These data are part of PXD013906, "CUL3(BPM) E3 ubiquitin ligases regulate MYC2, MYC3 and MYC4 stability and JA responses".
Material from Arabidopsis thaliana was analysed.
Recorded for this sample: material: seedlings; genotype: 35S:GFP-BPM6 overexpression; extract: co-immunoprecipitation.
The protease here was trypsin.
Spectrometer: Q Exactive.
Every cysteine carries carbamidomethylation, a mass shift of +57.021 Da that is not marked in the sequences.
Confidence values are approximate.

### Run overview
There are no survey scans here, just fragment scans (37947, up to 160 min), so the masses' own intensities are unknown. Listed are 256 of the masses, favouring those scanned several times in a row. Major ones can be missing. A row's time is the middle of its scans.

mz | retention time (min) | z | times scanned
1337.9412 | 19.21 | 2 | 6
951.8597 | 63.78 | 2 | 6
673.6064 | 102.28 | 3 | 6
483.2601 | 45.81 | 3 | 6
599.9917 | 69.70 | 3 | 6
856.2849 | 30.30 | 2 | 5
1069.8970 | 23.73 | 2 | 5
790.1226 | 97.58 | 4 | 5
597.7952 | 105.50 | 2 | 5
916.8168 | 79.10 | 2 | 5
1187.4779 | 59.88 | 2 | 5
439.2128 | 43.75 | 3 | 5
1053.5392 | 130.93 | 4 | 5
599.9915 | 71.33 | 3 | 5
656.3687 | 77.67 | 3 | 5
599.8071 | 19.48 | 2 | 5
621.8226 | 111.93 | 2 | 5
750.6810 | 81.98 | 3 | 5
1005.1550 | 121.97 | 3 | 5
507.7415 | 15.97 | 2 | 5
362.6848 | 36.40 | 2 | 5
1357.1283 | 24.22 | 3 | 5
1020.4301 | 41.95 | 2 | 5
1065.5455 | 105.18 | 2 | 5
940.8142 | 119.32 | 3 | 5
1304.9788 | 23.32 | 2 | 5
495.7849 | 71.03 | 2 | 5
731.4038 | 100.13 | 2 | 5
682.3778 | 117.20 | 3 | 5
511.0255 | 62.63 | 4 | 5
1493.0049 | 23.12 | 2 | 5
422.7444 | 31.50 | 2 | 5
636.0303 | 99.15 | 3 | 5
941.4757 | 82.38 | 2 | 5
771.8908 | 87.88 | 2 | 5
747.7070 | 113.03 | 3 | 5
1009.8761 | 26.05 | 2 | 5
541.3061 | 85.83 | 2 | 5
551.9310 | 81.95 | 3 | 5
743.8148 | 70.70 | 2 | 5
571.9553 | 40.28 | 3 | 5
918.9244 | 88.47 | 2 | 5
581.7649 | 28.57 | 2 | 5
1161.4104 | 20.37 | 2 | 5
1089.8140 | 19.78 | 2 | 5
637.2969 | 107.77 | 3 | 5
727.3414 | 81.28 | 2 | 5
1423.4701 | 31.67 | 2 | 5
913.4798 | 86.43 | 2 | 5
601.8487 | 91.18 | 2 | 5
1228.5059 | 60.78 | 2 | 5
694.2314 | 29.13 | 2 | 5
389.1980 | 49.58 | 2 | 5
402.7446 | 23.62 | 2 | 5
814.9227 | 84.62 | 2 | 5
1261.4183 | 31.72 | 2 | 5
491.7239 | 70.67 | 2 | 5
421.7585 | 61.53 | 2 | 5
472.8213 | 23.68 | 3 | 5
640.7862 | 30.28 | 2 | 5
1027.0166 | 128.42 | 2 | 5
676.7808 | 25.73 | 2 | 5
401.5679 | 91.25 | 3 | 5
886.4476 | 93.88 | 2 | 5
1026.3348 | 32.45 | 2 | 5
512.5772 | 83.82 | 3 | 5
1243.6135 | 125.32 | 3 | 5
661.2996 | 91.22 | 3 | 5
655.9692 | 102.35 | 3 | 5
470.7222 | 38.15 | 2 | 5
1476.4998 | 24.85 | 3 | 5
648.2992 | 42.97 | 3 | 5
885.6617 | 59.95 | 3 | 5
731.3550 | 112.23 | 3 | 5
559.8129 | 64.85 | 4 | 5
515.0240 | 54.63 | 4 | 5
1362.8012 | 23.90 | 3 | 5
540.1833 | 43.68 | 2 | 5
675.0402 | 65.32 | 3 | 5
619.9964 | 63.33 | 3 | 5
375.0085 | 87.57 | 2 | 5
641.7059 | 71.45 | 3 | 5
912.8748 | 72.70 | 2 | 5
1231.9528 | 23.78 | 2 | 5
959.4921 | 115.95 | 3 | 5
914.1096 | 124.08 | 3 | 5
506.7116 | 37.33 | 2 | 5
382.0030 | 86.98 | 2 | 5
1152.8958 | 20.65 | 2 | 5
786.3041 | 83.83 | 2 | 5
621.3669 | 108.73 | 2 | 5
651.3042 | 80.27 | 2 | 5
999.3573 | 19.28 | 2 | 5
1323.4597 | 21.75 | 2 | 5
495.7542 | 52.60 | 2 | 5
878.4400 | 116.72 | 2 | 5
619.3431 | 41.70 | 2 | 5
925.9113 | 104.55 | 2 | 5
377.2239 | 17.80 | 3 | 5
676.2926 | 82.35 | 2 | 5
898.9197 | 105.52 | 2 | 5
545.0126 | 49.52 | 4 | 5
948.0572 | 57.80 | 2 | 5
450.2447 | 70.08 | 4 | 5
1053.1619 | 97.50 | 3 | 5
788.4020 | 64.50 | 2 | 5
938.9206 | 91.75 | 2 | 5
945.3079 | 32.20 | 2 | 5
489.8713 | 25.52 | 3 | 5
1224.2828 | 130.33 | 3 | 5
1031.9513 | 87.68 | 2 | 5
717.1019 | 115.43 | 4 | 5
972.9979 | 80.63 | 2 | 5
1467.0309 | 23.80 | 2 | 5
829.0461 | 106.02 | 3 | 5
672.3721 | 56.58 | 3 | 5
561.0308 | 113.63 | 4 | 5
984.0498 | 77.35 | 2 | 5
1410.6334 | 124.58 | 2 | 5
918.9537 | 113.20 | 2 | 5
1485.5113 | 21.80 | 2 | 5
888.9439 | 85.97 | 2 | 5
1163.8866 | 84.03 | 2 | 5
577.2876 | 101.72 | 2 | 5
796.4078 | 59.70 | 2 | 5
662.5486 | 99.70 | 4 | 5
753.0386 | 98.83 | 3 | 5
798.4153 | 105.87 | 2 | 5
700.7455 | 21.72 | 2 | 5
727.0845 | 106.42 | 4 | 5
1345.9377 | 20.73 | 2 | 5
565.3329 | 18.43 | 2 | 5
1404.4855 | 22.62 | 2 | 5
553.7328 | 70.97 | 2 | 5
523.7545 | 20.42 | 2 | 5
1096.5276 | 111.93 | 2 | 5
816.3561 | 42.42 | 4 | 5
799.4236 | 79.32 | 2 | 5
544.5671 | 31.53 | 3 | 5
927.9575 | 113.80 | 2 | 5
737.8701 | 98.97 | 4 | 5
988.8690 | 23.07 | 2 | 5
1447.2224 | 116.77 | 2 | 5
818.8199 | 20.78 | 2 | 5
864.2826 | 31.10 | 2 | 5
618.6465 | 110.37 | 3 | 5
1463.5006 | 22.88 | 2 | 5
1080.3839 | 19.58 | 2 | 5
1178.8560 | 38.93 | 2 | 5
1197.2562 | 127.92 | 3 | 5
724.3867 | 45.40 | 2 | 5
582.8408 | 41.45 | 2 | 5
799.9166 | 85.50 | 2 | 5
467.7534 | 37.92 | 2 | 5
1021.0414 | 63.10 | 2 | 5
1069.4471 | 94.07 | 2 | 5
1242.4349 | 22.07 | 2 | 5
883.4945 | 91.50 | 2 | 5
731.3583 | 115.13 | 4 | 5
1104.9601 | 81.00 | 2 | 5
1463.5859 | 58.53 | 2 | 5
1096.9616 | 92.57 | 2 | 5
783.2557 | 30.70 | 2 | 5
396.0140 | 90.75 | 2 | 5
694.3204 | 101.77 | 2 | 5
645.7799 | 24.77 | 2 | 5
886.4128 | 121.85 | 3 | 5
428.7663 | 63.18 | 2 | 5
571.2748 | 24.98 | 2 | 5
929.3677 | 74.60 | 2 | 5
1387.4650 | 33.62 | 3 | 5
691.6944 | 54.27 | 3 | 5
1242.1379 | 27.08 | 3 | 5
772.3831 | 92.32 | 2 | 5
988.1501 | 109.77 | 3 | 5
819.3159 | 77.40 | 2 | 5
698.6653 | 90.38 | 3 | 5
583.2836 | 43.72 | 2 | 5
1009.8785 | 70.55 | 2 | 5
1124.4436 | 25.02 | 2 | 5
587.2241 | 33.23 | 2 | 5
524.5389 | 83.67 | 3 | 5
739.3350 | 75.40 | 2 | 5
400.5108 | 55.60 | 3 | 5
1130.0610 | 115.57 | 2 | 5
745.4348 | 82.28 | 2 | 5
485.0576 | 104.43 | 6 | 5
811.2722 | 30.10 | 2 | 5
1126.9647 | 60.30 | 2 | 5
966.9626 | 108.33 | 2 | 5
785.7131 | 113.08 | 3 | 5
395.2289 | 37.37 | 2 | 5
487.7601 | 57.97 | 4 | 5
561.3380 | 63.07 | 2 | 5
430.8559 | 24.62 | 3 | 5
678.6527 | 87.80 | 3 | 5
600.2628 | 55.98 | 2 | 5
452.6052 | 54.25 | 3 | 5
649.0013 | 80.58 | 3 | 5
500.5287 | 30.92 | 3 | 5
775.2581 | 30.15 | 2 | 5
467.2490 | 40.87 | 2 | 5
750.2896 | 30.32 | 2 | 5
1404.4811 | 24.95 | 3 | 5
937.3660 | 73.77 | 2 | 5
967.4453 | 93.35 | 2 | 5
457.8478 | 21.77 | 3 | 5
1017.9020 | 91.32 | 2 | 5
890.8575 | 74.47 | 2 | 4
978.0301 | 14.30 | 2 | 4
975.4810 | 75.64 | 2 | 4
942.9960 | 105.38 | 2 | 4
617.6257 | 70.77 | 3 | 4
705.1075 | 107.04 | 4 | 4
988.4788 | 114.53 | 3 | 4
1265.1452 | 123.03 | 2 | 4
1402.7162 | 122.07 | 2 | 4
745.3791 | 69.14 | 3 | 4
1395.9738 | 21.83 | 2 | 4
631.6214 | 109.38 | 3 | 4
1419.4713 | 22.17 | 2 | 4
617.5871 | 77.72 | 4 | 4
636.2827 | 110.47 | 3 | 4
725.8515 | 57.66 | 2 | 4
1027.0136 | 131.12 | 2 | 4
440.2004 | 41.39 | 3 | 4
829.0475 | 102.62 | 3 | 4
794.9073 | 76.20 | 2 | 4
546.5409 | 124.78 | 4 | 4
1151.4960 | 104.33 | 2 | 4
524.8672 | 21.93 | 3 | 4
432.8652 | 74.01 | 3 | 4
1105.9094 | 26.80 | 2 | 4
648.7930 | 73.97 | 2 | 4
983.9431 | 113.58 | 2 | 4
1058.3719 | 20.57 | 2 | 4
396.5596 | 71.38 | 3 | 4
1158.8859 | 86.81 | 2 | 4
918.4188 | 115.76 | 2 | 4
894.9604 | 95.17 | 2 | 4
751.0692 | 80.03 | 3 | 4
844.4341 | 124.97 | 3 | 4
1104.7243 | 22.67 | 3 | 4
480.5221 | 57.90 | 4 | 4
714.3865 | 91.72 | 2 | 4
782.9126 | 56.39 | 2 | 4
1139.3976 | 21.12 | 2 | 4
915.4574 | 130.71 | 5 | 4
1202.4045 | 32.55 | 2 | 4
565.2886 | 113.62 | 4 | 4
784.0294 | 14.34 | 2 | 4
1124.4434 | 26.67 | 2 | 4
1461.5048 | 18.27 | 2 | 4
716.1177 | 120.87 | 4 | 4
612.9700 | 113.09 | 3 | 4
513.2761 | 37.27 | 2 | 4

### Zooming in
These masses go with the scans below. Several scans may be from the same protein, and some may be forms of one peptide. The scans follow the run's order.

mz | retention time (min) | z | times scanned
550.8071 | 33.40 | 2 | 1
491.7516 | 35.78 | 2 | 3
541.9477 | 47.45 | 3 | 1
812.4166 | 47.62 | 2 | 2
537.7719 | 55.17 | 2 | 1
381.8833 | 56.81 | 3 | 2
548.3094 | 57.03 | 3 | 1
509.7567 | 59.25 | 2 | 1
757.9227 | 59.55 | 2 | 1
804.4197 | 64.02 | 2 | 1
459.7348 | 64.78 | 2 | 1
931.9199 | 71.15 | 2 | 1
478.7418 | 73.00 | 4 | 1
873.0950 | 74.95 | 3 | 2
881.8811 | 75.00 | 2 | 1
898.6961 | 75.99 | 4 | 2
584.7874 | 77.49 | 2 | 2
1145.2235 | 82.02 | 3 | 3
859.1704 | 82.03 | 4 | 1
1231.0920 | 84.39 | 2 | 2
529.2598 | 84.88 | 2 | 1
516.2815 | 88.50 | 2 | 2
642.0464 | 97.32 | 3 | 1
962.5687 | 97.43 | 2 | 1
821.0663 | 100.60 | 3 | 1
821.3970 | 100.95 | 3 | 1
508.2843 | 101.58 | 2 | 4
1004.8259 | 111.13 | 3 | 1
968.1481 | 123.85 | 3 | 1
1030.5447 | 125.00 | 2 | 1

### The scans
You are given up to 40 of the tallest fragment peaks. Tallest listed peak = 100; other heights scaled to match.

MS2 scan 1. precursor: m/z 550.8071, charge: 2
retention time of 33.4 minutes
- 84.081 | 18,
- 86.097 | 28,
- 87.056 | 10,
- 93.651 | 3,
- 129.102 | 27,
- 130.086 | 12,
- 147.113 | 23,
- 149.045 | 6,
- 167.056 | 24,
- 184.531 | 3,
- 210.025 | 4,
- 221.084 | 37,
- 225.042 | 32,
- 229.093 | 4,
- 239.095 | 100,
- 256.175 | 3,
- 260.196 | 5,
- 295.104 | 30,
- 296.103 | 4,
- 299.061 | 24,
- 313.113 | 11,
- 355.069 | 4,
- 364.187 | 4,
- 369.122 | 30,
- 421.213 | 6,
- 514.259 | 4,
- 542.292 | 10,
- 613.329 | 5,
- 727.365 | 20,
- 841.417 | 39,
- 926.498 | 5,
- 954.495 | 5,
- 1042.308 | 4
Sequence: VREEVNNLK [99%]
Protein: Protein CHUP1, chloroplastic (CHUP1, Q9LI74)
Peak identities: 147.113 [y1], 260.196 [y2], 256.175 [b2], 514.259 [b4], 613.329 [b5], 727.365 [b6], 364.187 [b6^2], 841.417 [b7], 421.213 [b7^2], 954.495 [b8], 129.102 [y1-18], 130.086 [y1-17], 926.498 [a8], 542.292 [prec-17^2], 84.081 [imm K-17], 86.097 [imm L/I], 87.056 [imm N]

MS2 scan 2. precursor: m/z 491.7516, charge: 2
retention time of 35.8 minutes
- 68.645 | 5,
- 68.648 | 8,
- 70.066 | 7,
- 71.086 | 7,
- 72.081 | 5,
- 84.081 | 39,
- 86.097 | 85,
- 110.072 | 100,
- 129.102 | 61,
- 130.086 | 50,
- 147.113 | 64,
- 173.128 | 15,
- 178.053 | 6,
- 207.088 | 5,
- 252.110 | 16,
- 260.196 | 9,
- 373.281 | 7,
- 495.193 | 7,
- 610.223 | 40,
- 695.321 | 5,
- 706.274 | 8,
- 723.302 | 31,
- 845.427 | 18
Sequence: HNNEDLLK [99%]
Protein: Protein CHUP1, chloroplastic (CHUP1, Q9LI74)
Peak identities: 147.113 [y1], 260.196 [y2], 373.281 [y3], 845.427 [y7], 252.110 [b2], 495.193 [b4], 610.223 [b5], 723.302 [b6], 129.102 [y1-18], 130.086 [y1-17], 706.274 [b6-17], 84.081 [imm K-17], 86.097 [imm L/I], 110.072 [imm H]

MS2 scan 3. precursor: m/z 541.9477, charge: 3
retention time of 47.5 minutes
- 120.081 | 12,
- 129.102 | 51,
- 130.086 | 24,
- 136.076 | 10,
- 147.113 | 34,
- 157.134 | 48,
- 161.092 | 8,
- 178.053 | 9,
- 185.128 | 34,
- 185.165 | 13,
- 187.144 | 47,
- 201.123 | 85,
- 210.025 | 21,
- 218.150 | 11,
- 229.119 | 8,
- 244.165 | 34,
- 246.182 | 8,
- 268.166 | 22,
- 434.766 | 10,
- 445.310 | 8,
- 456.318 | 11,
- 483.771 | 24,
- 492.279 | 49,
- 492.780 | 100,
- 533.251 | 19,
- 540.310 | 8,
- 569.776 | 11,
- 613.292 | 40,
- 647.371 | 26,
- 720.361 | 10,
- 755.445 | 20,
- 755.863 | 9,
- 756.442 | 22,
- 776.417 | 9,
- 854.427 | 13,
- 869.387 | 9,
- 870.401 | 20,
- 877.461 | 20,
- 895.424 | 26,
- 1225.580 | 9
Sequence: IATLSNM[Oxidation]TESDKVAK [99%]
Protein: Protein CHUP1, chloroplastic (CHUP1, Q9LI74)
Peak identities: 147.113 [y1], 218.150 [y2], 445.310 [y4], 647.371 [y6], 776.417 [y7], 877.461 [y8], 569.776 [y10^2], 1225.580 [y11], 613.292 [y11^2], 720.361 [y13^2], 755.863 [y14^2], 185.128 [b2], 129.102 [y1-18], 130.086 [y1-17], 201.123 [y2-17], 268.166 [b3-18], 157.134 [a2]

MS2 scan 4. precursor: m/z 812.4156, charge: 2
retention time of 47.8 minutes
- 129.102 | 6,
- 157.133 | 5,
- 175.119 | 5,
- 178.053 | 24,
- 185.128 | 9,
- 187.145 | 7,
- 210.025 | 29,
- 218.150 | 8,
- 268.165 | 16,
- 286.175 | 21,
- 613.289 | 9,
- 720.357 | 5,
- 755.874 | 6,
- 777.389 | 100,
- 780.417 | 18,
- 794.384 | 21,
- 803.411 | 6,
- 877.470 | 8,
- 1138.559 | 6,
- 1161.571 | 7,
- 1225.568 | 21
Same neutral mass as scan 3, in a different charge state and at about the same time. The peaks in common include that scan's b2, y2, y8, y11, y11^2, y13^2 and y14^2.
Sequence: IATLSNM[Oxidation]TESDKVAK [99%]
Protein: Protein CHUP1, chloroplastic (CHUP1, Q9LI74)
Peak identities: 218.150 [y2], 877.470 [y8], 1225.568 [y11], 613.289 [y11^2], 720.357 [y13^2], 755.874 [y14^2], 185.128 [b2], 286.175 [b3], 129.102 [y1-18], 1161.571 [y11-64], 268.165 [b3-18], 157.133 [a2], 780.417 [prec-64^2], 803.411 [prec-18^2]

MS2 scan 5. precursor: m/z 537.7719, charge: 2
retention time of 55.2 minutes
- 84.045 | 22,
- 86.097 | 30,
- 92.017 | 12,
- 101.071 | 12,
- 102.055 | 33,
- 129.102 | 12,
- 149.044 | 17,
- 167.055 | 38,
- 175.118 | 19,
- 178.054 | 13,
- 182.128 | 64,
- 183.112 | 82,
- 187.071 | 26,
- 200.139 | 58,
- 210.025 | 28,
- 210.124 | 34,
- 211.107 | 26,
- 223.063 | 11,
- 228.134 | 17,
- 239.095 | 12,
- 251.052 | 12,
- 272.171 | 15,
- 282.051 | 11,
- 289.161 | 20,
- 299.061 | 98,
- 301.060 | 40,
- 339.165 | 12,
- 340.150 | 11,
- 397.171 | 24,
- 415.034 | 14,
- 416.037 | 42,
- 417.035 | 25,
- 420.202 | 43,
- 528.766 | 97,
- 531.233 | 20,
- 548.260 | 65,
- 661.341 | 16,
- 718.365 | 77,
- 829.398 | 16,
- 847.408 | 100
Sequence: QVEGLQMNR [99%]
Protein: Protein CHUP1, chloroplastic (CHUP1, Q9LI74)
Peak identities: 175.118 [y1], 289.161 [y2], 420.202 [y3], 548.260 [y4], 661.341 [y5], 718.365 [y6], 847.408 [y7], 228.134 [b2], 531.233 [y4-17], 829.398 [y7-18], 210.124 [b2-18], 211.107 [b2-17], 339.165 [b3-18], 340.150 [b3-17], 397.171 [b4-17], 101.071 [a1], 200.139 [a2], 528.766 [prec-18^2], 187.071 [internal EG], 84.045 [imm E-18], 86.097 [imm L/I], 102.055 [imm E]

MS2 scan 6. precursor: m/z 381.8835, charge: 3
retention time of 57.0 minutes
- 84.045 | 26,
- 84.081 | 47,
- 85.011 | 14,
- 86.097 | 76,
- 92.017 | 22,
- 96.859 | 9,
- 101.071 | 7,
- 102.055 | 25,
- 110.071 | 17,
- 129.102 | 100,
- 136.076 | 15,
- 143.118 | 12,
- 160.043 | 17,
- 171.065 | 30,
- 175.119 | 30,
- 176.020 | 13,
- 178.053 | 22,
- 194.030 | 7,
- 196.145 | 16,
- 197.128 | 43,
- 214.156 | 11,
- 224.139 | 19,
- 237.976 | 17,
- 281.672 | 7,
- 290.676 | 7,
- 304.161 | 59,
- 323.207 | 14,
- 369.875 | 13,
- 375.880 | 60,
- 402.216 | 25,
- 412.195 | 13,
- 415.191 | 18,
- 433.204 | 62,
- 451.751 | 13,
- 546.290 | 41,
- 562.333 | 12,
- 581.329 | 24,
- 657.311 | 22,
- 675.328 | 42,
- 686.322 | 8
Sequence: QLVKELEER [99%]
Protein: Protein CHUP1, chloroplastic (CHUP1, Q9LI74)
Peak identities: 175.119 [y1], 304.161 [y2], 433.204 [y3], 546.290 [y4], 675.328 [y5], 402.216 [y6^2], 451.751 [y7^2], 415.191 [y3-18], 224.139 [b2-18], 323.207 [b3-18], 581.329 [b5-17], 290.676 [b5-18^2], 101.071 [a1], 214.156 [a2], 375.880 [prec-18^3], 84.045 [imm E-18], 84.081 [imm K-17], 86.097 [imm L/I], 102.055 [imm E]

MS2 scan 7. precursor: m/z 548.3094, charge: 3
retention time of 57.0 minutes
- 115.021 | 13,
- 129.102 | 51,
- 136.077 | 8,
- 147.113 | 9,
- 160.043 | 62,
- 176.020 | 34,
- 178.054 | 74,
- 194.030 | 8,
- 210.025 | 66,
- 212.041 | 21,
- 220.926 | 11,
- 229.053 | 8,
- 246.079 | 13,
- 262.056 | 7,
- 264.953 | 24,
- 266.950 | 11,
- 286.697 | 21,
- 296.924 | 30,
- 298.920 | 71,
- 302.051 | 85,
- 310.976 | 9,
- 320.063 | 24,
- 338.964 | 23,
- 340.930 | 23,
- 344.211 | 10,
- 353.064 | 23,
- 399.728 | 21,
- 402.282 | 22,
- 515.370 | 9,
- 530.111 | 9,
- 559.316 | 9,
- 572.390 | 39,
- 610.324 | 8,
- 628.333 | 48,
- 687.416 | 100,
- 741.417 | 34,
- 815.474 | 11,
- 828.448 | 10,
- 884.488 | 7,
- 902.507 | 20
Sequence: KLQEELSQN[Deamidated]GIVRK [99%]
Protein: Protein CHUP1, chloroplastic (CHUP1, Q9LI74)
Peak identities: 147.113 [y1], 402.282 [y3], 515.370 [y4], 572.390 [y5], 286.697 [y5^2], 687.416 [y6], 344.211 [y6^2], 815.474 [y7], 902.507 [y8], 628.333 [b5], 741.417 [b6], 828.448 [b7], 129.102 [y1-18], 399.728 [y7-17^2], 884.488 [y8-18], 610.324 [b5-18]

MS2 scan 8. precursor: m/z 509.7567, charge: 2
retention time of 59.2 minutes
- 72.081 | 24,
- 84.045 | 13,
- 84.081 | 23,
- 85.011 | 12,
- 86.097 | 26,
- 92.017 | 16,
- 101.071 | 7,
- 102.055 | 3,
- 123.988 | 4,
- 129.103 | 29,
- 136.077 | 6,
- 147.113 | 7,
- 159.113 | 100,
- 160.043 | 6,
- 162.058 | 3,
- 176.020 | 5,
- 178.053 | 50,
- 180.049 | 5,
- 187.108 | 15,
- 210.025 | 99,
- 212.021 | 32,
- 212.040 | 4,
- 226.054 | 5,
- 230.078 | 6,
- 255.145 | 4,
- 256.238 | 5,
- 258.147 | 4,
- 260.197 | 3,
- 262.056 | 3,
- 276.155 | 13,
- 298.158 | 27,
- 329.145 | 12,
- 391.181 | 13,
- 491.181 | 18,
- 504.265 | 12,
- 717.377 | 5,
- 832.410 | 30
Sequence: SVDNVLDEK [99%]
Protein: Protein CHUP1, chloroplastic (CHUP1, Q9LI74)
Peak identities: 147.113 [y1], 276.155 [y2], 391.181 [y3], 504.265 [y4], 717.377 [y6], 832.410 [y7], 187.108 [b2], 129.103 [y1-18], 258.147 [y2-18], 159.113 [a2], 329.145 [internal VDN], 72.081 [imm V], 84.045 [imm E-18], 84.081 [imm K-17], 86.097 [imm L/I], 102.055 [imm E]

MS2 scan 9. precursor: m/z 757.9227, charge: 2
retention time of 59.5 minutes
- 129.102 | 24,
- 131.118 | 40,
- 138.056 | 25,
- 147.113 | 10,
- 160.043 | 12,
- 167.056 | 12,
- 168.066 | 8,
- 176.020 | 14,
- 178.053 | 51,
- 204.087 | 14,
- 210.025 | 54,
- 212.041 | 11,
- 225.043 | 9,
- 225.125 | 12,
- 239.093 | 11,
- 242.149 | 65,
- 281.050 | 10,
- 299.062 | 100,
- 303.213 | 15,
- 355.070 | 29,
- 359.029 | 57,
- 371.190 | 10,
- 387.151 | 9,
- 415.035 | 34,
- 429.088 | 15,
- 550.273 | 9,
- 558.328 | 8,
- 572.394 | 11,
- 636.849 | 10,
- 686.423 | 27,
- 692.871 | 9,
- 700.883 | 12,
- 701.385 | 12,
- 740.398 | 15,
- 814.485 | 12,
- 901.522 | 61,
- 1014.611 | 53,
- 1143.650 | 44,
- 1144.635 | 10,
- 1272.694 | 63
Sequence: LQEELSQNGIVRK as its M+1 isotope [99%]
Protein: Protein CHUP1, chloroplastic (CHUP1, Q9LI74)
Peak identities: 147.113 [y1], 303.213 [y2], 572.394 [y5], 686.423 [y6], 814.485 [y7], 901.522 [y8], 1014.611 [y9], 1143.650 [y10], 1272.694 [y11], 636.849 [y11^2], 700.883 [y12^2], 242.149 [b2], 371.190 [b3], 129.102 [y1-18], 225.125 [b2-17], 387.151 [internal QEE], 701.385 [y12^2 M+1]

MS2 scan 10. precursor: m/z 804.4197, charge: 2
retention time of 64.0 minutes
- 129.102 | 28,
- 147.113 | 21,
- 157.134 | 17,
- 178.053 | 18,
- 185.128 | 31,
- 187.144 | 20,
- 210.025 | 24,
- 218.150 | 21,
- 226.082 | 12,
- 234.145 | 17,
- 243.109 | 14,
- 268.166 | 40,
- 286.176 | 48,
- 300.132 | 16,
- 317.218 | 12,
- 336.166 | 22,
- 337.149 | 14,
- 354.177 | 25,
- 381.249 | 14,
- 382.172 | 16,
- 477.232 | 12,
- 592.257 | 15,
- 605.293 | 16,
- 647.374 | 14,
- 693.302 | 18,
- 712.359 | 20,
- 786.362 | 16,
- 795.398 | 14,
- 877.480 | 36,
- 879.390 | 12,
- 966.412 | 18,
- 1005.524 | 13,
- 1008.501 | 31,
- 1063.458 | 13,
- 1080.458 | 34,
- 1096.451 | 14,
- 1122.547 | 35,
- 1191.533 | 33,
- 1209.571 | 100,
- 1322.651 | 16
Compared with scan 4, this peptide measures about 15.99 Da lighter. The peaks in common include scan 4's b2, b3 and y2. Shifted by that mass, divided by the ion's charge: scan 4's y11 to 1209.571, y11^2 to 605.293, y13^2 to 712.359.
Sequence: IATLSNMTESDKVAK [99%]
Protein: Protein CHUP1, chloroplastic (CHUP1, Q9LI74)
Peak identities: 147.113 [y1], 218.150 [y2], 317.218 [y3], 647.374 [y6], 1008.501 [y9], 1122.547 [y10], 1209.571 [y11], 605.293 [y11^2], 1322.651 [y12], 712.359 [y13^2], 185.128 [b2], 286.176 [b3], 129.102 [y1-18], 268.166 [b3-18], 381.249 [b4-18], 157.134 [a2]

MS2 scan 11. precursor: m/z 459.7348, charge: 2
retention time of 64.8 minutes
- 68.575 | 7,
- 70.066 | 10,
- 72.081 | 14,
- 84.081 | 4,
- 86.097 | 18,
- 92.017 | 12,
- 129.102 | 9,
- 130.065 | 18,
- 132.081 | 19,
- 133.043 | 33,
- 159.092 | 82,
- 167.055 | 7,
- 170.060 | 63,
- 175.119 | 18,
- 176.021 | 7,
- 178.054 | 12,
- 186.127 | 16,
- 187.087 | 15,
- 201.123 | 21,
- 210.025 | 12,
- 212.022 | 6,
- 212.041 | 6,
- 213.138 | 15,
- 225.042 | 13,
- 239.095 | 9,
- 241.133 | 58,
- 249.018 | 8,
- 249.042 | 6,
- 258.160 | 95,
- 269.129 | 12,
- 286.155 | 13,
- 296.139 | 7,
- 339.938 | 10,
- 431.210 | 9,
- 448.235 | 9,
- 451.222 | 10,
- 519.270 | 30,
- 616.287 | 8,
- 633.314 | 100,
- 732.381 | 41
Sequence: WVNACLR [99%]
Protein: Protein CHUP1, chloroplastic (CHUP1, Q9LI74)
Peak identities: 175.119 [y1], 448.235 [y3], 519.270 [y4], 633.314 [y5], 732.381 [y6], 286.155 [b2], 431.210 [y3-17], 616.287 [y5-17], 258.160 [a2], 451.222 [prec-17^2], 72.081 [imm V], 86.097 [imm L/I], 133.043 [imm C(cam)], 159.092 [imm W]

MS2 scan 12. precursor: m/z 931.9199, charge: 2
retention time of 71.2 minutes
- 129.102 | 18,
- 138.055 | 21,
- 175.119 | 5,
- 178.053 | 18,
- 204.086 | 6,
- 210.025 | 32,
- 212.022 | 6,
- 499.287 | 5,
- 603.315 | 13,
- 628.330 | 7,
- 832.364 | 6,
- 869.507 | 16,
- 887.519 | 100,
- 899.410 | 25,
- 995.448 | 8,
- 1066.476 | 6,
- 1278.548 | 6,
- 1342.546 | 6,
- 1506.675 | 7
Sequence: KYEVEM[Oxidation]AYNDGELER as its M+1 isotope [90%]
Protein: Protein CHUP1, chloroplastic (CHUP1, Q9LI74)
Peak identities: 175.119 [y1], 603.315 [y5], 832.364 [y7], 995.448 [y8], 1066.476 [y9], 1342.546 [y11], 1506.675 [y13-64]

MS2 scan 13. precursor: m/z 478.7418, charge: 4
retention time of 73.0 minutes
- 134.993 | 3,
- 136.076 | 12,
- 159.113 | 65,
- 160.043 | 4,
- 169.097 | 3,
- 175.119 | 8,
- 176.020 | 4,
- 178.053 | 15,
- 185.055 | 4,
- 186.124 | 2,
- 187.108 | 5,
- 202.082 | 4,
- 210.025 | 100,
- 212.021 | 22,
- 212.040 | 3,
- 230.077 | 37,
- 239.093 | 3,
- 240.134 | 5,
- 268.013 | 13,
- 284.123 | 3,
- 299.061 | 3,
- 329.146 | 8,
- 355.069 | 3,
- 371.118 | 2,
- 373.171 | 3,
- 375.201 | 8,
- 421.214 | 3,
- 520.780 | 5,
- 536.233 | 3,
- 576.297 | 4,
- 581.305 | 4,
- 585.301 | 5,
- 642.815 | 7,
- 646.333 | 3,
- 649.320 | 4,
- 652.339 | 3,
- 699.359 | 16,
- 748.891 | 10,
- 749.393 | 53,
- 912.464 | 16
Sequence: SVDNVLDEKYPAYKDR [99%]
Protein: Protein CHUP1, chloroplastic (CHUP1, Q9LI74)
Peak identities: 175.119 [y1], 581.305 [y4], 652.339 [y5], 749.393 [y6], 375.201 [y6^2], 912.464 [y7], 520.780 [y8^2], 585.301 [y9^2], 642.815 [y10^2], 699.359 [y11^2], 748.891 [y12^2], 187.108 [b2], 576.297 [y9-18^2], 169.097 [b2-18], 284.123 [b3-18], 159.113 [a2], 202.082 [internal DN-28], 230.077 [internal DN], 329.146 [internal VDN], 373.171 [internal DEK], 536.233 [internal DEKY], 136.076 [imm Y]

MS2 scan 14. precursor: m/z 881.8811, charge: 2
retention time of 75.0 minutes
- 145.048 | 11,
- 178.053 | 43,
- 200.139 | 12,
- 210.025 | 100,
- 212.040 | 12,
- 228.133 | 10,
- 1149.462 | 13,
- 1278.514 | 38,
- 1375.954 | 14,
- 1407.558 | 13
Sequence: NLQEEEEEEEEEVK [90%]
Protein: Protein CHUP1, chloroplastic (CHUP1, Q9LI74)
Peak identities: 1149.462 [y9], 1278.514 [y10], 1407.558 [y11], 228.133 [b2], 200.139 [a2]

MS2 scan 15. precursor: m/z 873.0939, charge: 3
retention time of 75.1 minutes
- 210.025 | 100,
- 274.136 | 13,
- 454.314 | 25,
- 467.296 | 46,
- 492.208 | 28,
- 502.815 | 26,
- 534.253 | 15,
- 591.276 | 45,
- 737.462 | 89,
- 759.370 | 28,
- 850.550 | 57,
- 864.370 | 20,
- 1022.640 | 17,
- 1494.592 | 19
Sequence: RVVVPSVITATGDQSNESNESNEGK [90%]
Protein: Protein CHUP1, chloroplastic (CHUP1, Q9LI74)
Peak identities: 534.253 [y5], 864.370 [y8], 1494.592 [y14], 454.314 [b4], 737.462 [b7], 850.550 [b8], 1022.640 [b10], 467.296 [b9-18^2], 502.815 [b10-18^2]

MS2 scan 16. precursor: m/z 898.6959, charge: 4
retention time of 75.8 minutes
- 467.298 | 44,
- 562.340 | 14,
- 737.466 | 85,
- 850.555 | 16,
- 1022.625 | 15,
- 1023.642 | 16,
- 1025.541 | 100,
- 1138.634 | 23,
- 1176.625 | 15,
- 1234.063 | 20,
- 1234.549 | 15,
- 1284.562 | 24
Sequence: RVVVPSVITATGDQSNESNESNEGKASENAATVTK as its M+2 isotope [45%]; or anything else [55%]
Protein: Protein CHUP1, chloroplastic (CHUP1, Q9LI74), if the peptide is right
Peak identities: 1176.625 [y12], 1234.063 [y24^2], 1284.562 [y25^2], 737.466 [b7], 850.555 [b8], 1022.625 [b10], 562.340 [b11^2], 467.298 [b9-18^2]

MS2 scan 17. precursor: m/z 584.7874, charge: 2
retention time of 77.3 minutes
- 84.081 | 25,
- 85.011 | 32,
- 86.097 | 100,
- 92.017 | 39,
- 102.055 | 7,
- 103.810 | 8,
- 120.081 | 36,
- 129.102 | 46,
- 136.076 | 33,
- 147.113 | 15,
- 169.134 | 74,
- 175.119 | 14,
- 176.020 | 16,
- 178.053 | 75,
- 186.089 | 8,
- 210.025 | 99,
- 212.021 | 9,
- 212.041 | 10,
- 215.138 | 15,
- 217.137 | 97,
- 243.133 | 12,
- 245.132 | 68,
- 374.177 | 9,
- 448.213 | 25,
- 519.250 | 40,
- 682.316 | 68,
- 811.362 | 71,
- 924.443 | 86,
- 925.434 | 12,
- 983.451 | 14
Sequence: LMLEYAGSER [99%]
Protein: Protein CHUP1, chloroplastic (CHUP1, Q9LI74)
Peak identities: 175.119 [y1], 448.213 [y4], 519.250 [y5], 682.316 [y6], 811.362 [y7], 924.443 [y8], 245.132 [b2], 217.137 [a2], 215.138 [internal LE-28], 243.133 [internal LE], 374.177 [internal MLE], 86.097 [imm L/I], 102.055 [imm E], 136.076 [imm Y]

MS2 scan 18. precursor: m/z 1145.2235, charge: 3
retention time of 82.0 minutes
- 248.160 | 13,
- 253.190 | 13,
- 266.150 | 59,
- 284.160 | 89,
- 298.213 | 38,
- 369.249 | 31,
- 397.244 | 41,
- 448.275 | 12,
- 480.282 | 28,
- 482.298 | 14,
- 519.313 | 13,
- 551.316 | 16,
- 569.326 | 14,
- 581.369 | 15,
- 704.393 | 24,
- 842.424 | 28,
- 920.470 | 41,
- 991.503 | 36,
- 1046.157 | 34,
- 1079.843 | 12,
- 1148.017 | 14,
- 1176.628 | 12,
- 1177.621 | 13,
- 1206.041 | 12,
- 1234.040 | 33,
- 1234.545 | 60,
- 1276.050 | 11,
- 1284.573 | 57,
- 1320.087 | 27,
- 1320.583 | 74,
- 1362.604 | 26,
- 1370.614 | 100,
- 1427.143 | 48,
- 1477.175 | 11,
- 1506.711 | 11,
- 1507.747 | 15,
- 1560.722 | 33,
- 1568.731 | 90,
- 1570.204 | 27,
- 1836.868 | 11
Sequence: VVVPSVITATGDQSNESNESNEGKASENAATVTK [99%]
Protein: Protein CHUP1, chloroplastic (CHUP1, Q9LI74)
Peak identities: 248.160 [y2], 448.275 [y4], 519.313 [y5], 704.393 [y7], 920.470 [y9], 991.503 [y10], 1176.628 [y12], 1836.868 [y18], 1148.017 [y22^2], 1234.040 [y24^2], 1284.573 [y25^2], 1320.087 [y26^2], 1370.614 [y27^2], 1427.143 [y28^2], 1568.731 [y31^2], 1046.157 [y31^3], 298.213 [b3], 482.298 [b5], 581.369 [b6], 1276.050 [y25-17^2], 266.150 [internal VPS-18], 284.160 [internal VPS], 397.244 [internal PSVI], 569.326 [internal PSVITA], 1177.621 [y12 M+1], 1234.545 [y24^2 M+1], 1320.583 [y26^2 M+1]

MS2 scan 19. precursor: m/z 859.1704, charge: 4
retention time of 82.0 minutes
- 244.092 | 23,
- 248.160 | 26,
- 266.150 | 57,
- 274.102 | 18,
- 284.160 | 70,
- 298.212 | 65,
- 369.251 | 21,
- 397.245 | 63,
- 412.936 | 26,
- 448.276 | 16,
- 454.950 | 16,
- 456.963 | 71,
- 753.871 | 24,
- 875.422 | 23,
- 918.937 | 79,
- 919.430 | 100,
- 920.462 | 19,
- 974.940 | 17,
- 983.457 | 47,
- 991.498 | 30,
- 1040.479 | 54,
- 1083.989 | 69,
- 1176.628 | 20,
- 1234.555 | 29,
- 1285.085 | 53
The same neutral mass as scan 18, in a different charge state and at about the same time. Shared peaks include that scan's b3, y2, y4, y9, y10 and y12.
Sequence: VVVPSVITATGDQSNESNESNEGKASENAATVTK [90%]
Protein: Protein CHUP1, chloroplastic (CHUP1, Q9LI74)
Peak identities: 248.160 [y2], 448.276 [y4], 920.462 [y9], 991.498 [y10], 1176.628 [y12], 753.871 [y15^2], 875.422 [y17^2], 918.937 [y18^2], 983.457 [y19^2], 1040.479 [y20^2], 1083.989 [y21^2], 298.212 [b3], 974.940 [y19-17^2], 244.092 [internal DQ], 266.150 [internal VPS-18], 274.102 [internal TGD], 284.160 [internal VPS], 397.245 [internal PSVI]

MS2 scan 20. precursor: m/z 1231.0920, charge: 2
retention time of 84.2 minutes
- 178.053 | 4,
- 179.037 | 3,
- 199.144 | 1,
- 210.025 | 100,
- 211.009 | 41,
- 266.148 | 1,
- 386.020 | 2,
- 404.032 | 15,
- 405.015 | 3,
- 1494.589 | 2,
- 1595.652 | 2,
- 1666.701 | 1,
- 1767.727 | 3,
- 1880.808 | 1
Sequence: VVVPSVITATGDQSNESNESNEGK [90%]
Protein: Protein CHUP1, chloroplastic (CHUP1, Q9LI74)
Peak identities: 1494.589 [y14], 1595.652 [y15], 1767.727 [y17], 1880.808 [y18], 199.144 [b2]

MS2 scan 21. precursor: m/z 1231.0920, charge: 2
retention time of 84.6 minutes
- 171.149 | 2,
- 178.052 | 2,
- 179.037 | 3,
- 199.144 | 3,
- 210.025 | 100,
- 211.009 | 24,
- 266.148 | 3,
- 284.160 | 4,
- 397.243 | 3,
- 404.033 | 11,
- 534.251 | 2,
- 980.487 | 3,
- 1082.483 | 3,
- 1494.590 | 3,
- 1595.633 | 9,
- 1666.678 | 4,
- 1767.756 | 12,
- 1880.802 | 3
The same precursor as scan 20 and at about the same time. Shared peaks include scan 20's b2, y14, y15 and y18.
Sequence: VVVPSVITATGDQSNESNESNEGK [90%]
Protein: Protein CHUP1, chloroplastic (CHUP1, Q9LI74)
Peak identities: 534.251 [y5], 1494.590 [y14], 1595.633 [y15], 1666.678 [y16], 1880.802 [y18], 1082.483 [y21^2], 199.144 [b2], 171.149 [a2], 266.148 [internal VPS-18], 284.160 [internal VPS], 397.243 [internal PSVI]

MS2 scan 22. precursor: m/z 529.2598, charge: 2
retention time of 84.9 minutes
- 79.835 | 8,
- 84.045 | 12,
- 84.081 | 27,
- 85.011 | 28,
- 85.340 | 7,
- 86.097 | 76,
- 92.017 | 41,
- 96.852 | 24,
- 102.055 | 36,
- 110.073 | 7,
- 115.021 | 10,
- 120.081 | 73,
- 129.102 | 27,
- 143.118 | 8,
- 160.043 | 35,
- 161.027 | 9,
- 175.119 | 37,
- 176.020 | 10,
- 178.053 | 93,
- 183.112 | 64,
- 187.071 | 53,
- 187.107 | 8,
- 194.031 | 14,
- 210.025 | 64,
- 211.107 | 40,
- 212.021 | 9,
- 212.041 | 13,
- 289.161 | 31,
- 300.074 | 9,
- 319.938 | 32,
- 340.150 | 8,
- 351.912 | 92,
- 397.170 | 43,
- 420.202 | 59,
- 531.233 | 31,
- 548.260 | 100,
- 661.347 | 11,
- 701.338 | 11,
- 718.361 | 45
Relative to scan 5, the neutral mass is about 17.02 Da lighter. Recurring here: scan 5's y1, y2, y3, y4, y5 and y6. Shifted by that mass: that scan's b2 to 211.107.
Sequence: [Gln->pyro-Glu]-QVEGLQMNR [99%]
Protein: Protein CHUP1, chloroplastic (CHUP1, Q9LI74)
Peak identities: 175.119 [y1], 289.161 [y2], 420.202 [y3], 548.260 [y4], 661.347 [y5], 718.361 [y6], 211.107 [b2], 340.150 [b3], 397.170 [b4], 531.233 [y4-17], 701.338 [y6-17], 84.045 [a1], 183.112 [a2], 187.071 [internal EG], 86.097 [imm L/I], 102.055 [imm E]

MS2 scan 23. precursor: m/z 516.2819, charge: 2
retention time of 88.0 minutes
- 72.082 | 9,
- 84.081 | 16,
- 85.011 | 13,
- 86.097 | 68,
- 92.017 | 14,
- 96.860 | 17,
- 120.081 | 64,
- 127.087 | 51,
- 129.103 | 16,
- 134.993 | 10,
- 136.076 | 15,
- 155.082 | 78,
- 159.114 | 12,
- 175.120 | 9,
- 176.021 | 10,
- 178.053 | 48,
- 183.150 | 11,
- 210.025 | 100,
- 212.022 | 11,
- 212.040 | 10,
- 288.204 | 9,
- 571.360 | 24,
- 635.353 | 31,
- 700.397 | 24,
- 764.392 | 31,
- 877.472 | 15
Sequence: GPLESLM[Oxidation]IR [99%]
Protein: Protein CHUP1, chloroplastic (CHUP1, Q9LI74)
Peak identities: 175.120 [y1], 288.204 [y2], 635.353 [y5], 764.392 [y6], 877.472 [y7], 155.082 [b2], 700.397 [y6-64], 127.087 [a2], 86.097 [imm L/I]

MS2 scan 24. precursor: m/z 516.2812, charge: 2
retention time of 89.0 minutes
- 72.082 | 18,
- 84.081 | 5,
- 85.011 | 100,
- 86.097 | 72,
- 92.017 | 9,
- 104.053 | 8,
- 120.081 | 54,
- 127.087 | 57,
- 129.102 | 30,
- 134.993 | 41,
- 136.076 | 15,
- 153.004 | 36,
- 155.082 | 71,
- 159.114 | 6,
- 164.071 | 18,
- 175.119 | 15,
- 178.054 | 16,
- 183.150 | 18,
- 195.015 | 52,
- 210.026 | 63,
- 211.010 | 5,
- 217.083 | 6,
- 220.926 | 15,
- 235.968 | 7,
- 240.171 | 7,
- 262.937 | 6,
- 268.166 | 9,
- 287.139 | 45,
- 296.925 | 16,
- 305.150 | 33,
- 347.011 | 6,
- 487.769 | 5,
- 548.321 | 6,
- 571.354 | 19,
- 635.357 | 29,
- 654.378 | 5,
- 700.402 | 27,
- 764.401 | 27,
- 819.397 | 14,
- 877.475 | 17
Same precursor as scan 23. Shared peaks include scan 23's b2, y1, y5, y6 and y7.
Sequence: GPLESLM[Oxidation]IR [99%]
Protein: Protein CHUP1, chloroplastic (CHUP1, Q9LI74)
Peak identities: 175.119 [y1], 548.321 [y4], 635.357 [y5], 764.401 [y6], 877.475 [y7], 487.769 [y8^2], 155.082 [b2], 268.166 [b3], 571.354 [y5-64], 700.402 [y6-64], 127.087 [a2], 240.171 [a3], 86.097 [imm L/I], 104.053 [imm M]

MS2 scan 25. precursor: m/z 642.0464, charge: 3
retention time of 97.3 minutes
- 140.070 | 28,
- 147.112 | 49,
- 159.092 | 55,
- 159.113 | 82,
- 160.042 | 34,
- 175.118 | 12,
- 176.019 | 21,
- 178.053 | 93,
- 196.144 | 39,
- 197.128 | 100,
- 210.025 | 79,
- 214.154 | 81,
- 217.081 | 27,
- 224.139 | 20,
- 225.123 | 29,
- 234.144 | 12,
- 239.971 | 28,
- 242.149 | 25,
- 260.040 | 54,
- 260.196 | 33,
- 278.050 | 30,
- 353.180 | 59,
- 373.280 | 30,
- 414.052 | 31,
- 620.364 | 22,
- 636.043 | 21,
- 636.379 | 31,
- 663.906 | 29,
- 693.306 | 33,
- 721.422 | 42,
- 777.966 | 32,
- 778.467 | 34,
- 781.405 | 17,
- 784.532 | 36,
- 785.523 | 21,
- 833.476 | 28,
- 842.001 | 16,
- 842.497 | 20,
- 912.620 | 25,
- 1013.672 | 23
Sequence: QIQLDANQTKGQLLLLK [99%]
Protein: Protein CHUP1, chloroplastic (CHUP1, Q9LI74)
Peak identities: 147.112 [y1], 260.196 [y2], 373.280 [y3], 784.532 [y7], 912.620 [y8], 1013.672 [y9], 663.906 [y12^2], 721.422 [y13^2], 777.966 [y14^2], 842.001 [y15^2], 242.149 [b2], 833.476 [y15-17^2], 224.139 [b2-18], 225.123 [b2-17], 353.180 [b3-17], 214.154 [a2], 636.043 [prec-18^3], 636.379 [prec-18^3 M+1], 778.467 [y14^2 M+1], 842.497 [y15^2 M+1]

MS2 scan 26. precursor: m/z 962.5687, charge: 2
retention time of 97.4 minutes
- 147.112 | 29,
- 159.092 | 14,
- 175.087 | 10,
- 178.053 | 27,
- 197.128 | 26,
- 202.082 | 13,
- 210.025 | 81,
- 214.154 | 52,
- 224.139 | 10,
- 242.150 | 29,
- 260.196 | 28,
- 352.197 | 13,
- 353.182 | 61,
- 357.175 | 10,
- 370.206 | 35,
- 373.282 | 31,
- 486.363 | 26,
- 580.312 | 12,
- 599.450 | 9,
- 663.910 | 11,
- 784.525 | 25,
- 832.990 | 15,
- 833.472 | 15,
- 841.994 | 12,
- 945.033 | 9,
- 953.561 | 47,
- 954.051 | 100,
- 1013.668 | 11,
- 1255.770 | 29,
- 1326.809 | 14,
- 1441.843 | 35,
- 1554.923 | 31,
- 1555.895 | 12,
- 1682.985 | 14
Same neutral mass as scan 25, at another charge and at about the same time. The peaks in common include scan 25's b2, y1, y2, y3, y7, y9, y12^2 and y15^2.
Sequence: QIQLDANQTKGQLLLLK [99%]
Protein: Protein CHUP1, chloroplastic (CHUP1, Q9LI74)
Peak identities: 147.112 [y1], 260.196 [y2], 373.282 [y3], 486.363 [y4], 599.450 [y5], 784.525 [y7], 1013.668 [y9], 1255.770 [y11], 1326.809 [y12], 663.910 [y12^2], 1441.843 [y13], 1554.923 [y14], 1682.985 [y15], 841.994 [y15^2], 242.150 [b2], 370.206 [b3], 832.990 [y15-18^2], 833.472 [y15-17^2], 224.139 [b2-18], 352.197 [b3-18], 353.182 [b3-17], 580.312 [b5-18], 214.154 [a2], 953.561 [prec-18^2], 954.051 [prec-17^2], 357.175 [internal QLD]

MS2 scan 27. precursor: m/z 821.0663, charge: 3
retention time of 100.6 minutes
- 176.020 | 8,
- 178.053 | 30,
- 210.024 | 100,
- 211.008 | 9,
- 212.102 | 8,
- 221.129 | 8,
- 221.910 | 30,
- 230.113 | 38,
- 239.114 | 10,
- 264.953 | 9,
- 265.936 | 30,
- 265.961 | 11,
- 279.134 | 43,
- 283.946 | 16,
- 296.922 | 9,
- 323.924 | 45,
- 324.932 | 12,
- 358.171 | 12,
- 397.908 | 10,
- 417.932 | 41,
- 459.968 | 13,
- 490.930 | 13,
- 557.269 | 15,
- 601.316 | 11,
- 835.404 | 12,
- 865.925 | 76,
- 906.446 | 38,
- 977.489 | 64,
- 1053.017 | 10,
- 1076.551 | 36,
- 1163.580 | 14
Sequence: TQQQASSPGEGLNSVAASFHVMSK [90%]
Protein: Protein CHUP1, chloroplastic (CHUP1, Q9LI74)
Peak identities: 601.316 [y5], 835.404 [y7], 906.446 [y8], 977.489 [y9], 1076.551 [y10], 1163.580 [y11], 865.925 [y17^2], 230.113 [b2], 358.171 [b3], 557.269 [b5], 212.102 [b2-18]

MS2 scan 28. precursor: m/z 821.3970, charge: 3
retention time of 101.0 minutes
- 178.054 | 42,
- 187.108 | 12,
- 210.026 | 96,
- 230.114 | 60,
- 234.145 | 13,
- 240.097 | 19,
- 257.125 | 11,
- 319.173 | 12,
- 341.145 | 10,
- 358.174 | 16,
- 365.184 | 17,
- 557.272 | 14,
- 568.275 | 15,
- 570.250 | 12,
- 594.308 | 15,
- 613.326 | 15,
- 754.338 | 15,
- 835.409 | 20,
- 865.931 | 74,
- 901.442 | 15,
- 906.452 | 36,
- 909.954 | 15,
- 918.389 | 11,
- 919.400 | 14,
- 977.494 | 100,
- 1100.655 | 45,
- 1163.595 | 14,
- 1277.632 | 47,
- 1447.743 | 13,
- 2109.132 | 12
Sequence: TQQQASSPGEGLNSVAASFHVMSK as its M+1 isotope [99%]
Protein: Protein CHUP1, chloroplastic (CHUP1, Q9LI74)
Peak identities: 234.145 [y2], 365.184 [y3], 835.409 [y7], 906.452 [y8], 977.494 [y9], 1163.595 [y11], 1277.632 [y12], 1447.743 [y14], 865.931 [y17^2], 230.114 [b2], 358.174 [b3], 557.272 [b5], 341.145 [b3-17], 187.108 [internal SV], 257.125 [internal QQ], 568.275 [internal PGEGLN]

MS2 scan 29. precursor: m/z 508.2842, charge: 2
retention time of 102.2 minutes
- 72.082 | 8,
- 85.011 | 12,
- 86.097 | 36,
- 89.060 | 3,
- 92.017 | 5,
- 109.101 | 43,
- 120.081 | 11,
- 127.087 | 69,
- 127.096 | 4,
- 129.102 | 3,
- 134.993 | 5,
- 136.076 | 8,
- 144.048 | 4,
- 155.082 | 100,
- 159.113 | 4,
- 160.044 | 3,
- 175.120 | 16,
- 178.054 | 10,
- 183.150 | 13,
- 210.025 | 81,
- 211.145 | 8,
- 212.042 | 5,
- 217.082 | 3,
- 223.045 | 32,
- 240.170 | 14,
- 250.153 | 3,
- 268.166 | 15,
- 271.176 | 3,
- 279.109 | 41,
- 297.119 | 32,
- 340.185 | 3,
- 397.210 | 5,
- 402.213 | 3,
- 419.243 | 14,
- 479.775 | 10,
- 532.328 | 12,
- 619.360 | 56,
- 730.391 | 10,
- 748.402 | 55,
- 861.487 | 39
Compared with scan 24, this peptide measures about 15.99 Da lighter. Shared peaks include scan 24's b2, b3 and y1. Moved by the same mass, divided by the ion's charge: scan 24's y4 to 532.328, y5 to 619.360, y6 to 748.402, y7 to 861.487, y8^2 to 479.775.
Sequence: GPLESLMIR [99%]
Protein: Protein CHUP1, chloroplastic (CHUP1, Q9LI74)
Peak identities: 175.120 [y1], 419.243 [y3], 532.328 [y4], 619.360 [y5], 748.402 [y6], 861.487 [y7], 479.775 [y8^2], 155.082 [b2], 268.166 [b3], 397.210 [b4], 271.176 [y2-17], 402.213 [y3-17], 730.391 [y6-18], 250.153 [b3-18], 127.087 [a2], 240.170 [a3], 183.150 [internal PL-28], 211.145 [internal PL], 217.082 [internal ES], 340.185 [internal PLE], 86.097 [imm L/I]

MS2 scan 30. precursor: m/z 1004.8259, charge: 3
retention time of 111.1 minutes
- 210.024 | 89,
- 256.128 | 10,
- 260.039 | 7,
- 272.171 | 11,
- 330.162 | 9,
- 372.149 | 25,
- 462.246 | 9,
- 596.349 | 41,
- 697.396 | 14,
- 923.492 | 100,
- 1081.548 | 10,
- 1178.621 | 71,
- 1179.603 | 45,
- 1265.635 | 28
Sequence: NAGESVAITTFGQVDQESPGTPETPNLPR [90%]
Protein: Protein CHUP1, chloroplastic (CHUP1, Q9LI74)
Peak identities: 272.171 [y2], 596.349 [y5], 697.396 [y6], 923.492 [y8], 462.246 [y8^2], 1081.548 [y10], 1178.621 [y11], 1265.635 [y12], 372.149 [b4], 256.128 [internal PGT]

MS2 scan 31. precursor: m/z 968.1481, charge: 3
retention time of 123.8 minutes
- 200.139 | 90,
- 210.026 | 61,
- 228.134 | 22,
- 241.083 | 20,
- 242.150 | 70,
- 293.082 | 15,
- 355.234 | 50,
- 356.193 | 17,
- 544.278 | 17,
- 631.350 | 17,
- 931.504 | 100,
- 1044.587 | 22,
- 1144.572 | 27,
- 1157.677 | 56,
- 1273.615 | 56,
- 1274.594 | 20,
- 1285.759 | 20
Sequence: NLQEEEEEEEEEVKLINSVINQTR as its M+1 isotope [90%]
Protein: Protein CHUP1, chloroplastic (CHUP1, Q9LI74)
Peak identities: 631.350 [y5], 931.504 [y8], 1044.587 [y9], 1157.677 [y10], 1285.759 [y11], 1144.572 [y19^2], 1273.615 [y21^2], 228.134 [b2], 356.193 [b3], 200.139 [a2], 242.150 [internal LQ]

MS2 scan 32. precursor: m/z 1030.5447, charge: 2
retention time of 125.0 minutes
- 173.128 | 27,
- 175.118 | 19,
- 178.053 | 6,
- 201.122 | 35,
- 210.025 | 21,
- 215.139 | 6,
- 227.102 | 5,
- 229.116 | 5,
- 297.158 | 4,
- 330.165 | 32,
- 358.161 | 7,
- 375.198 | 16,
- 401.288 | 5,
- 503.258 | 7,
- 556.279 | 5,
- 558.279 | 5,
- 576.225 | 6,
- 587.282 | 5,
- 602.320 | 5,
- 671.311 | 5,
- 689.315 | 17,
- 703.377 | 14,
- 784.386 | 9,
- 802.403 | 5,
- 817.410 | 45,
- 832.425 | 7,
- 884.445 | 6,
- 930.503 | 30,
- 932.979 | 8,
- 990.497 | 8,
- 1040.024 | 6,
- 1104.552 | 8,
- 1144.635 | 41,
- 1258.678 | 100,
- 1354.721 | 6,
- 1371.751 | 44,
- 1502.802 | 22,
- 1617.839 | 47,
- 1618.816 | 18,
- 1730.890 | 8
Sequence: TVEIDMLNITINSLQAER [90%]
Protein: Protein CHUP1, chloroplastic (CHUP1, Q9LI74)
Peak identities: 175.118 [y1], 375.198 [y3], 503.258 [y4], 703.377 [y6], 817.410 [y7], 930.503 [y8], 1144.635 [y10], 1258.678 [y11], 1371.751 [y12], 1502.802 [y13], 1617.839 [y14], 1730.890 [y15], 201.122 [b2], 330.165 [b3], 558.279 [b5], 689.315 [b6], 802.403 [b7], 1354.721 [y12-17], 671.311 [b6-18], 784.386 [b7-18], 173.128 [a2], 215.139 [internal IT], 358.161 [internal EID]

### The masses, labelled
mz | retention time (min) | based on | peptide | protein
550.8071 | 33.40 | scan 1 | VREEVNNLK | CHUP1
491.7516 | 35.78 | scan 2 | HNNEDLLK | CHUP1
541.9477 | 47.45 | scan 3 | IATLSNM[Oxidation]TESDKVAK | CHUP1
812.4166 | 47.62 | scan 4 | IATLSNM[Oxidation]TESDKVAK | CHUP1
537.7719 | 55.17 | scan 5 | QVEGLQMNR | CHUP1
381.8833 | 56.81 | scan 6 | QLVKELEER | CHUP1
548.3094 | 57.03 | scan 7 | KLQEELSQN[Deamidated]GIVRK | CHUP1
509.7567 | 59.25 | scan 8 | SVDNVLDEK | CHUP1
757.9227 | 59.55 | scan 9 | LQEELSQNGIVRK as its M+1 isotope | CHUP1
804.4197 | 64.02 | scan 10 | IATLSNMTESDKVAK | CHUP1
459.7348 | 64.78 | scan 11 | WVNACLR | CHUP1
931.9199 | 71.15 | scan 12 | KYEVEM[Oxidation]AYNDGELER as its M+1 isotope | CHUP1
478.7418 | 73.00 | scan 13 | SVDNVLDEKYPAYKDR | CHUP1
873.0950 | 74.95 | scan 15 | RVVVPSVITATGDQSNESNESNEGK | CHUP1
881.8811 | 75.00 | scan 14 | NLQEEEEEEEEEVK | CHUP1
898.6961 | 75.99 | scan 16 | RVVVPSVITATGDQSNESNESNEGKASENAATVTK as its M+2 isotope (only a guess) | CHUP1, if the peptide is right
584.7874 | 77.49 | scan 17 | LMLEYAGSER | CHUP1
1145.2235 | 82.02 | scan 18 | VVVPSVITATGDQSNESNESNEGKASENAATVTK | CHUP1
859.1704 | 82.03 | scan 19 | VVVPSVITATGDQSNESNESNEGKASENAATVTK | CHUP1
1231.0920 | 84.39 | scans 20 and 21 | VVVPSVITATGDQSNESNESNEGK | CHUP1
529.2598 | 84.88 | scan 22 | [Gln->pyro-Glu]-QVEGLQMNR | CHUP1
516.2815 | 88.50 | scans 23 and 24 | GPLESLM[Oxidation]IR | CHUP1
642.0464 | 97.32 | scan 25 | QIQLDANQTKGQLLLLK | CHUP1
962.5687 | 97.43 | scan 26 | QIQLDANQTKGQLLLLK | CHUP1
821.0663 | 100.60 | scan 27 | TQQQASSPGEGLNSVAASFHVMSK | CHUP1
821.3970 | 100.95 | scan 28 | TQQQASSPGEGLNSVAASFHVMSK as its M+1 isotope | CHUP1
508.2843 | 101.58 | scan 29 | GPLESLMIR | CHUP1
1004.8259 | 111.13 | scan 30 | NAGESVAITTFGQVDQESPGTPETPNLPR | CHUP1
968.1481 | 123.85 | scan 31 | NLQEEEEEEEEEVKLINSVINQTR as its M+1 isotope | CHUP1
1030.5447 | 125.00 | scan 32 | TVEIDMLNITINSLQAER | CHUP1

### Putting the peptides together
- Scans 1, 2, 3, 4, 5, 6, 7, 8, 9, 10, 11, 12, 13, 14, 15, 17, 18, 19, 20, 21, 22, 23, 24, 25, 26, 27, 28, 29, 30, 31 and 32: 22 peptides of Protein CHUP1, chloroplastic (CHUP1, Q9LI74). These scans cover residues 54-77, 119-133, 136-144, 176-193, 195-208, 223-239, 301-341, 353-359, 392-401, 485-522, 525-564 and 604-638 of its 1004 residues. Scan 16 may belong here too.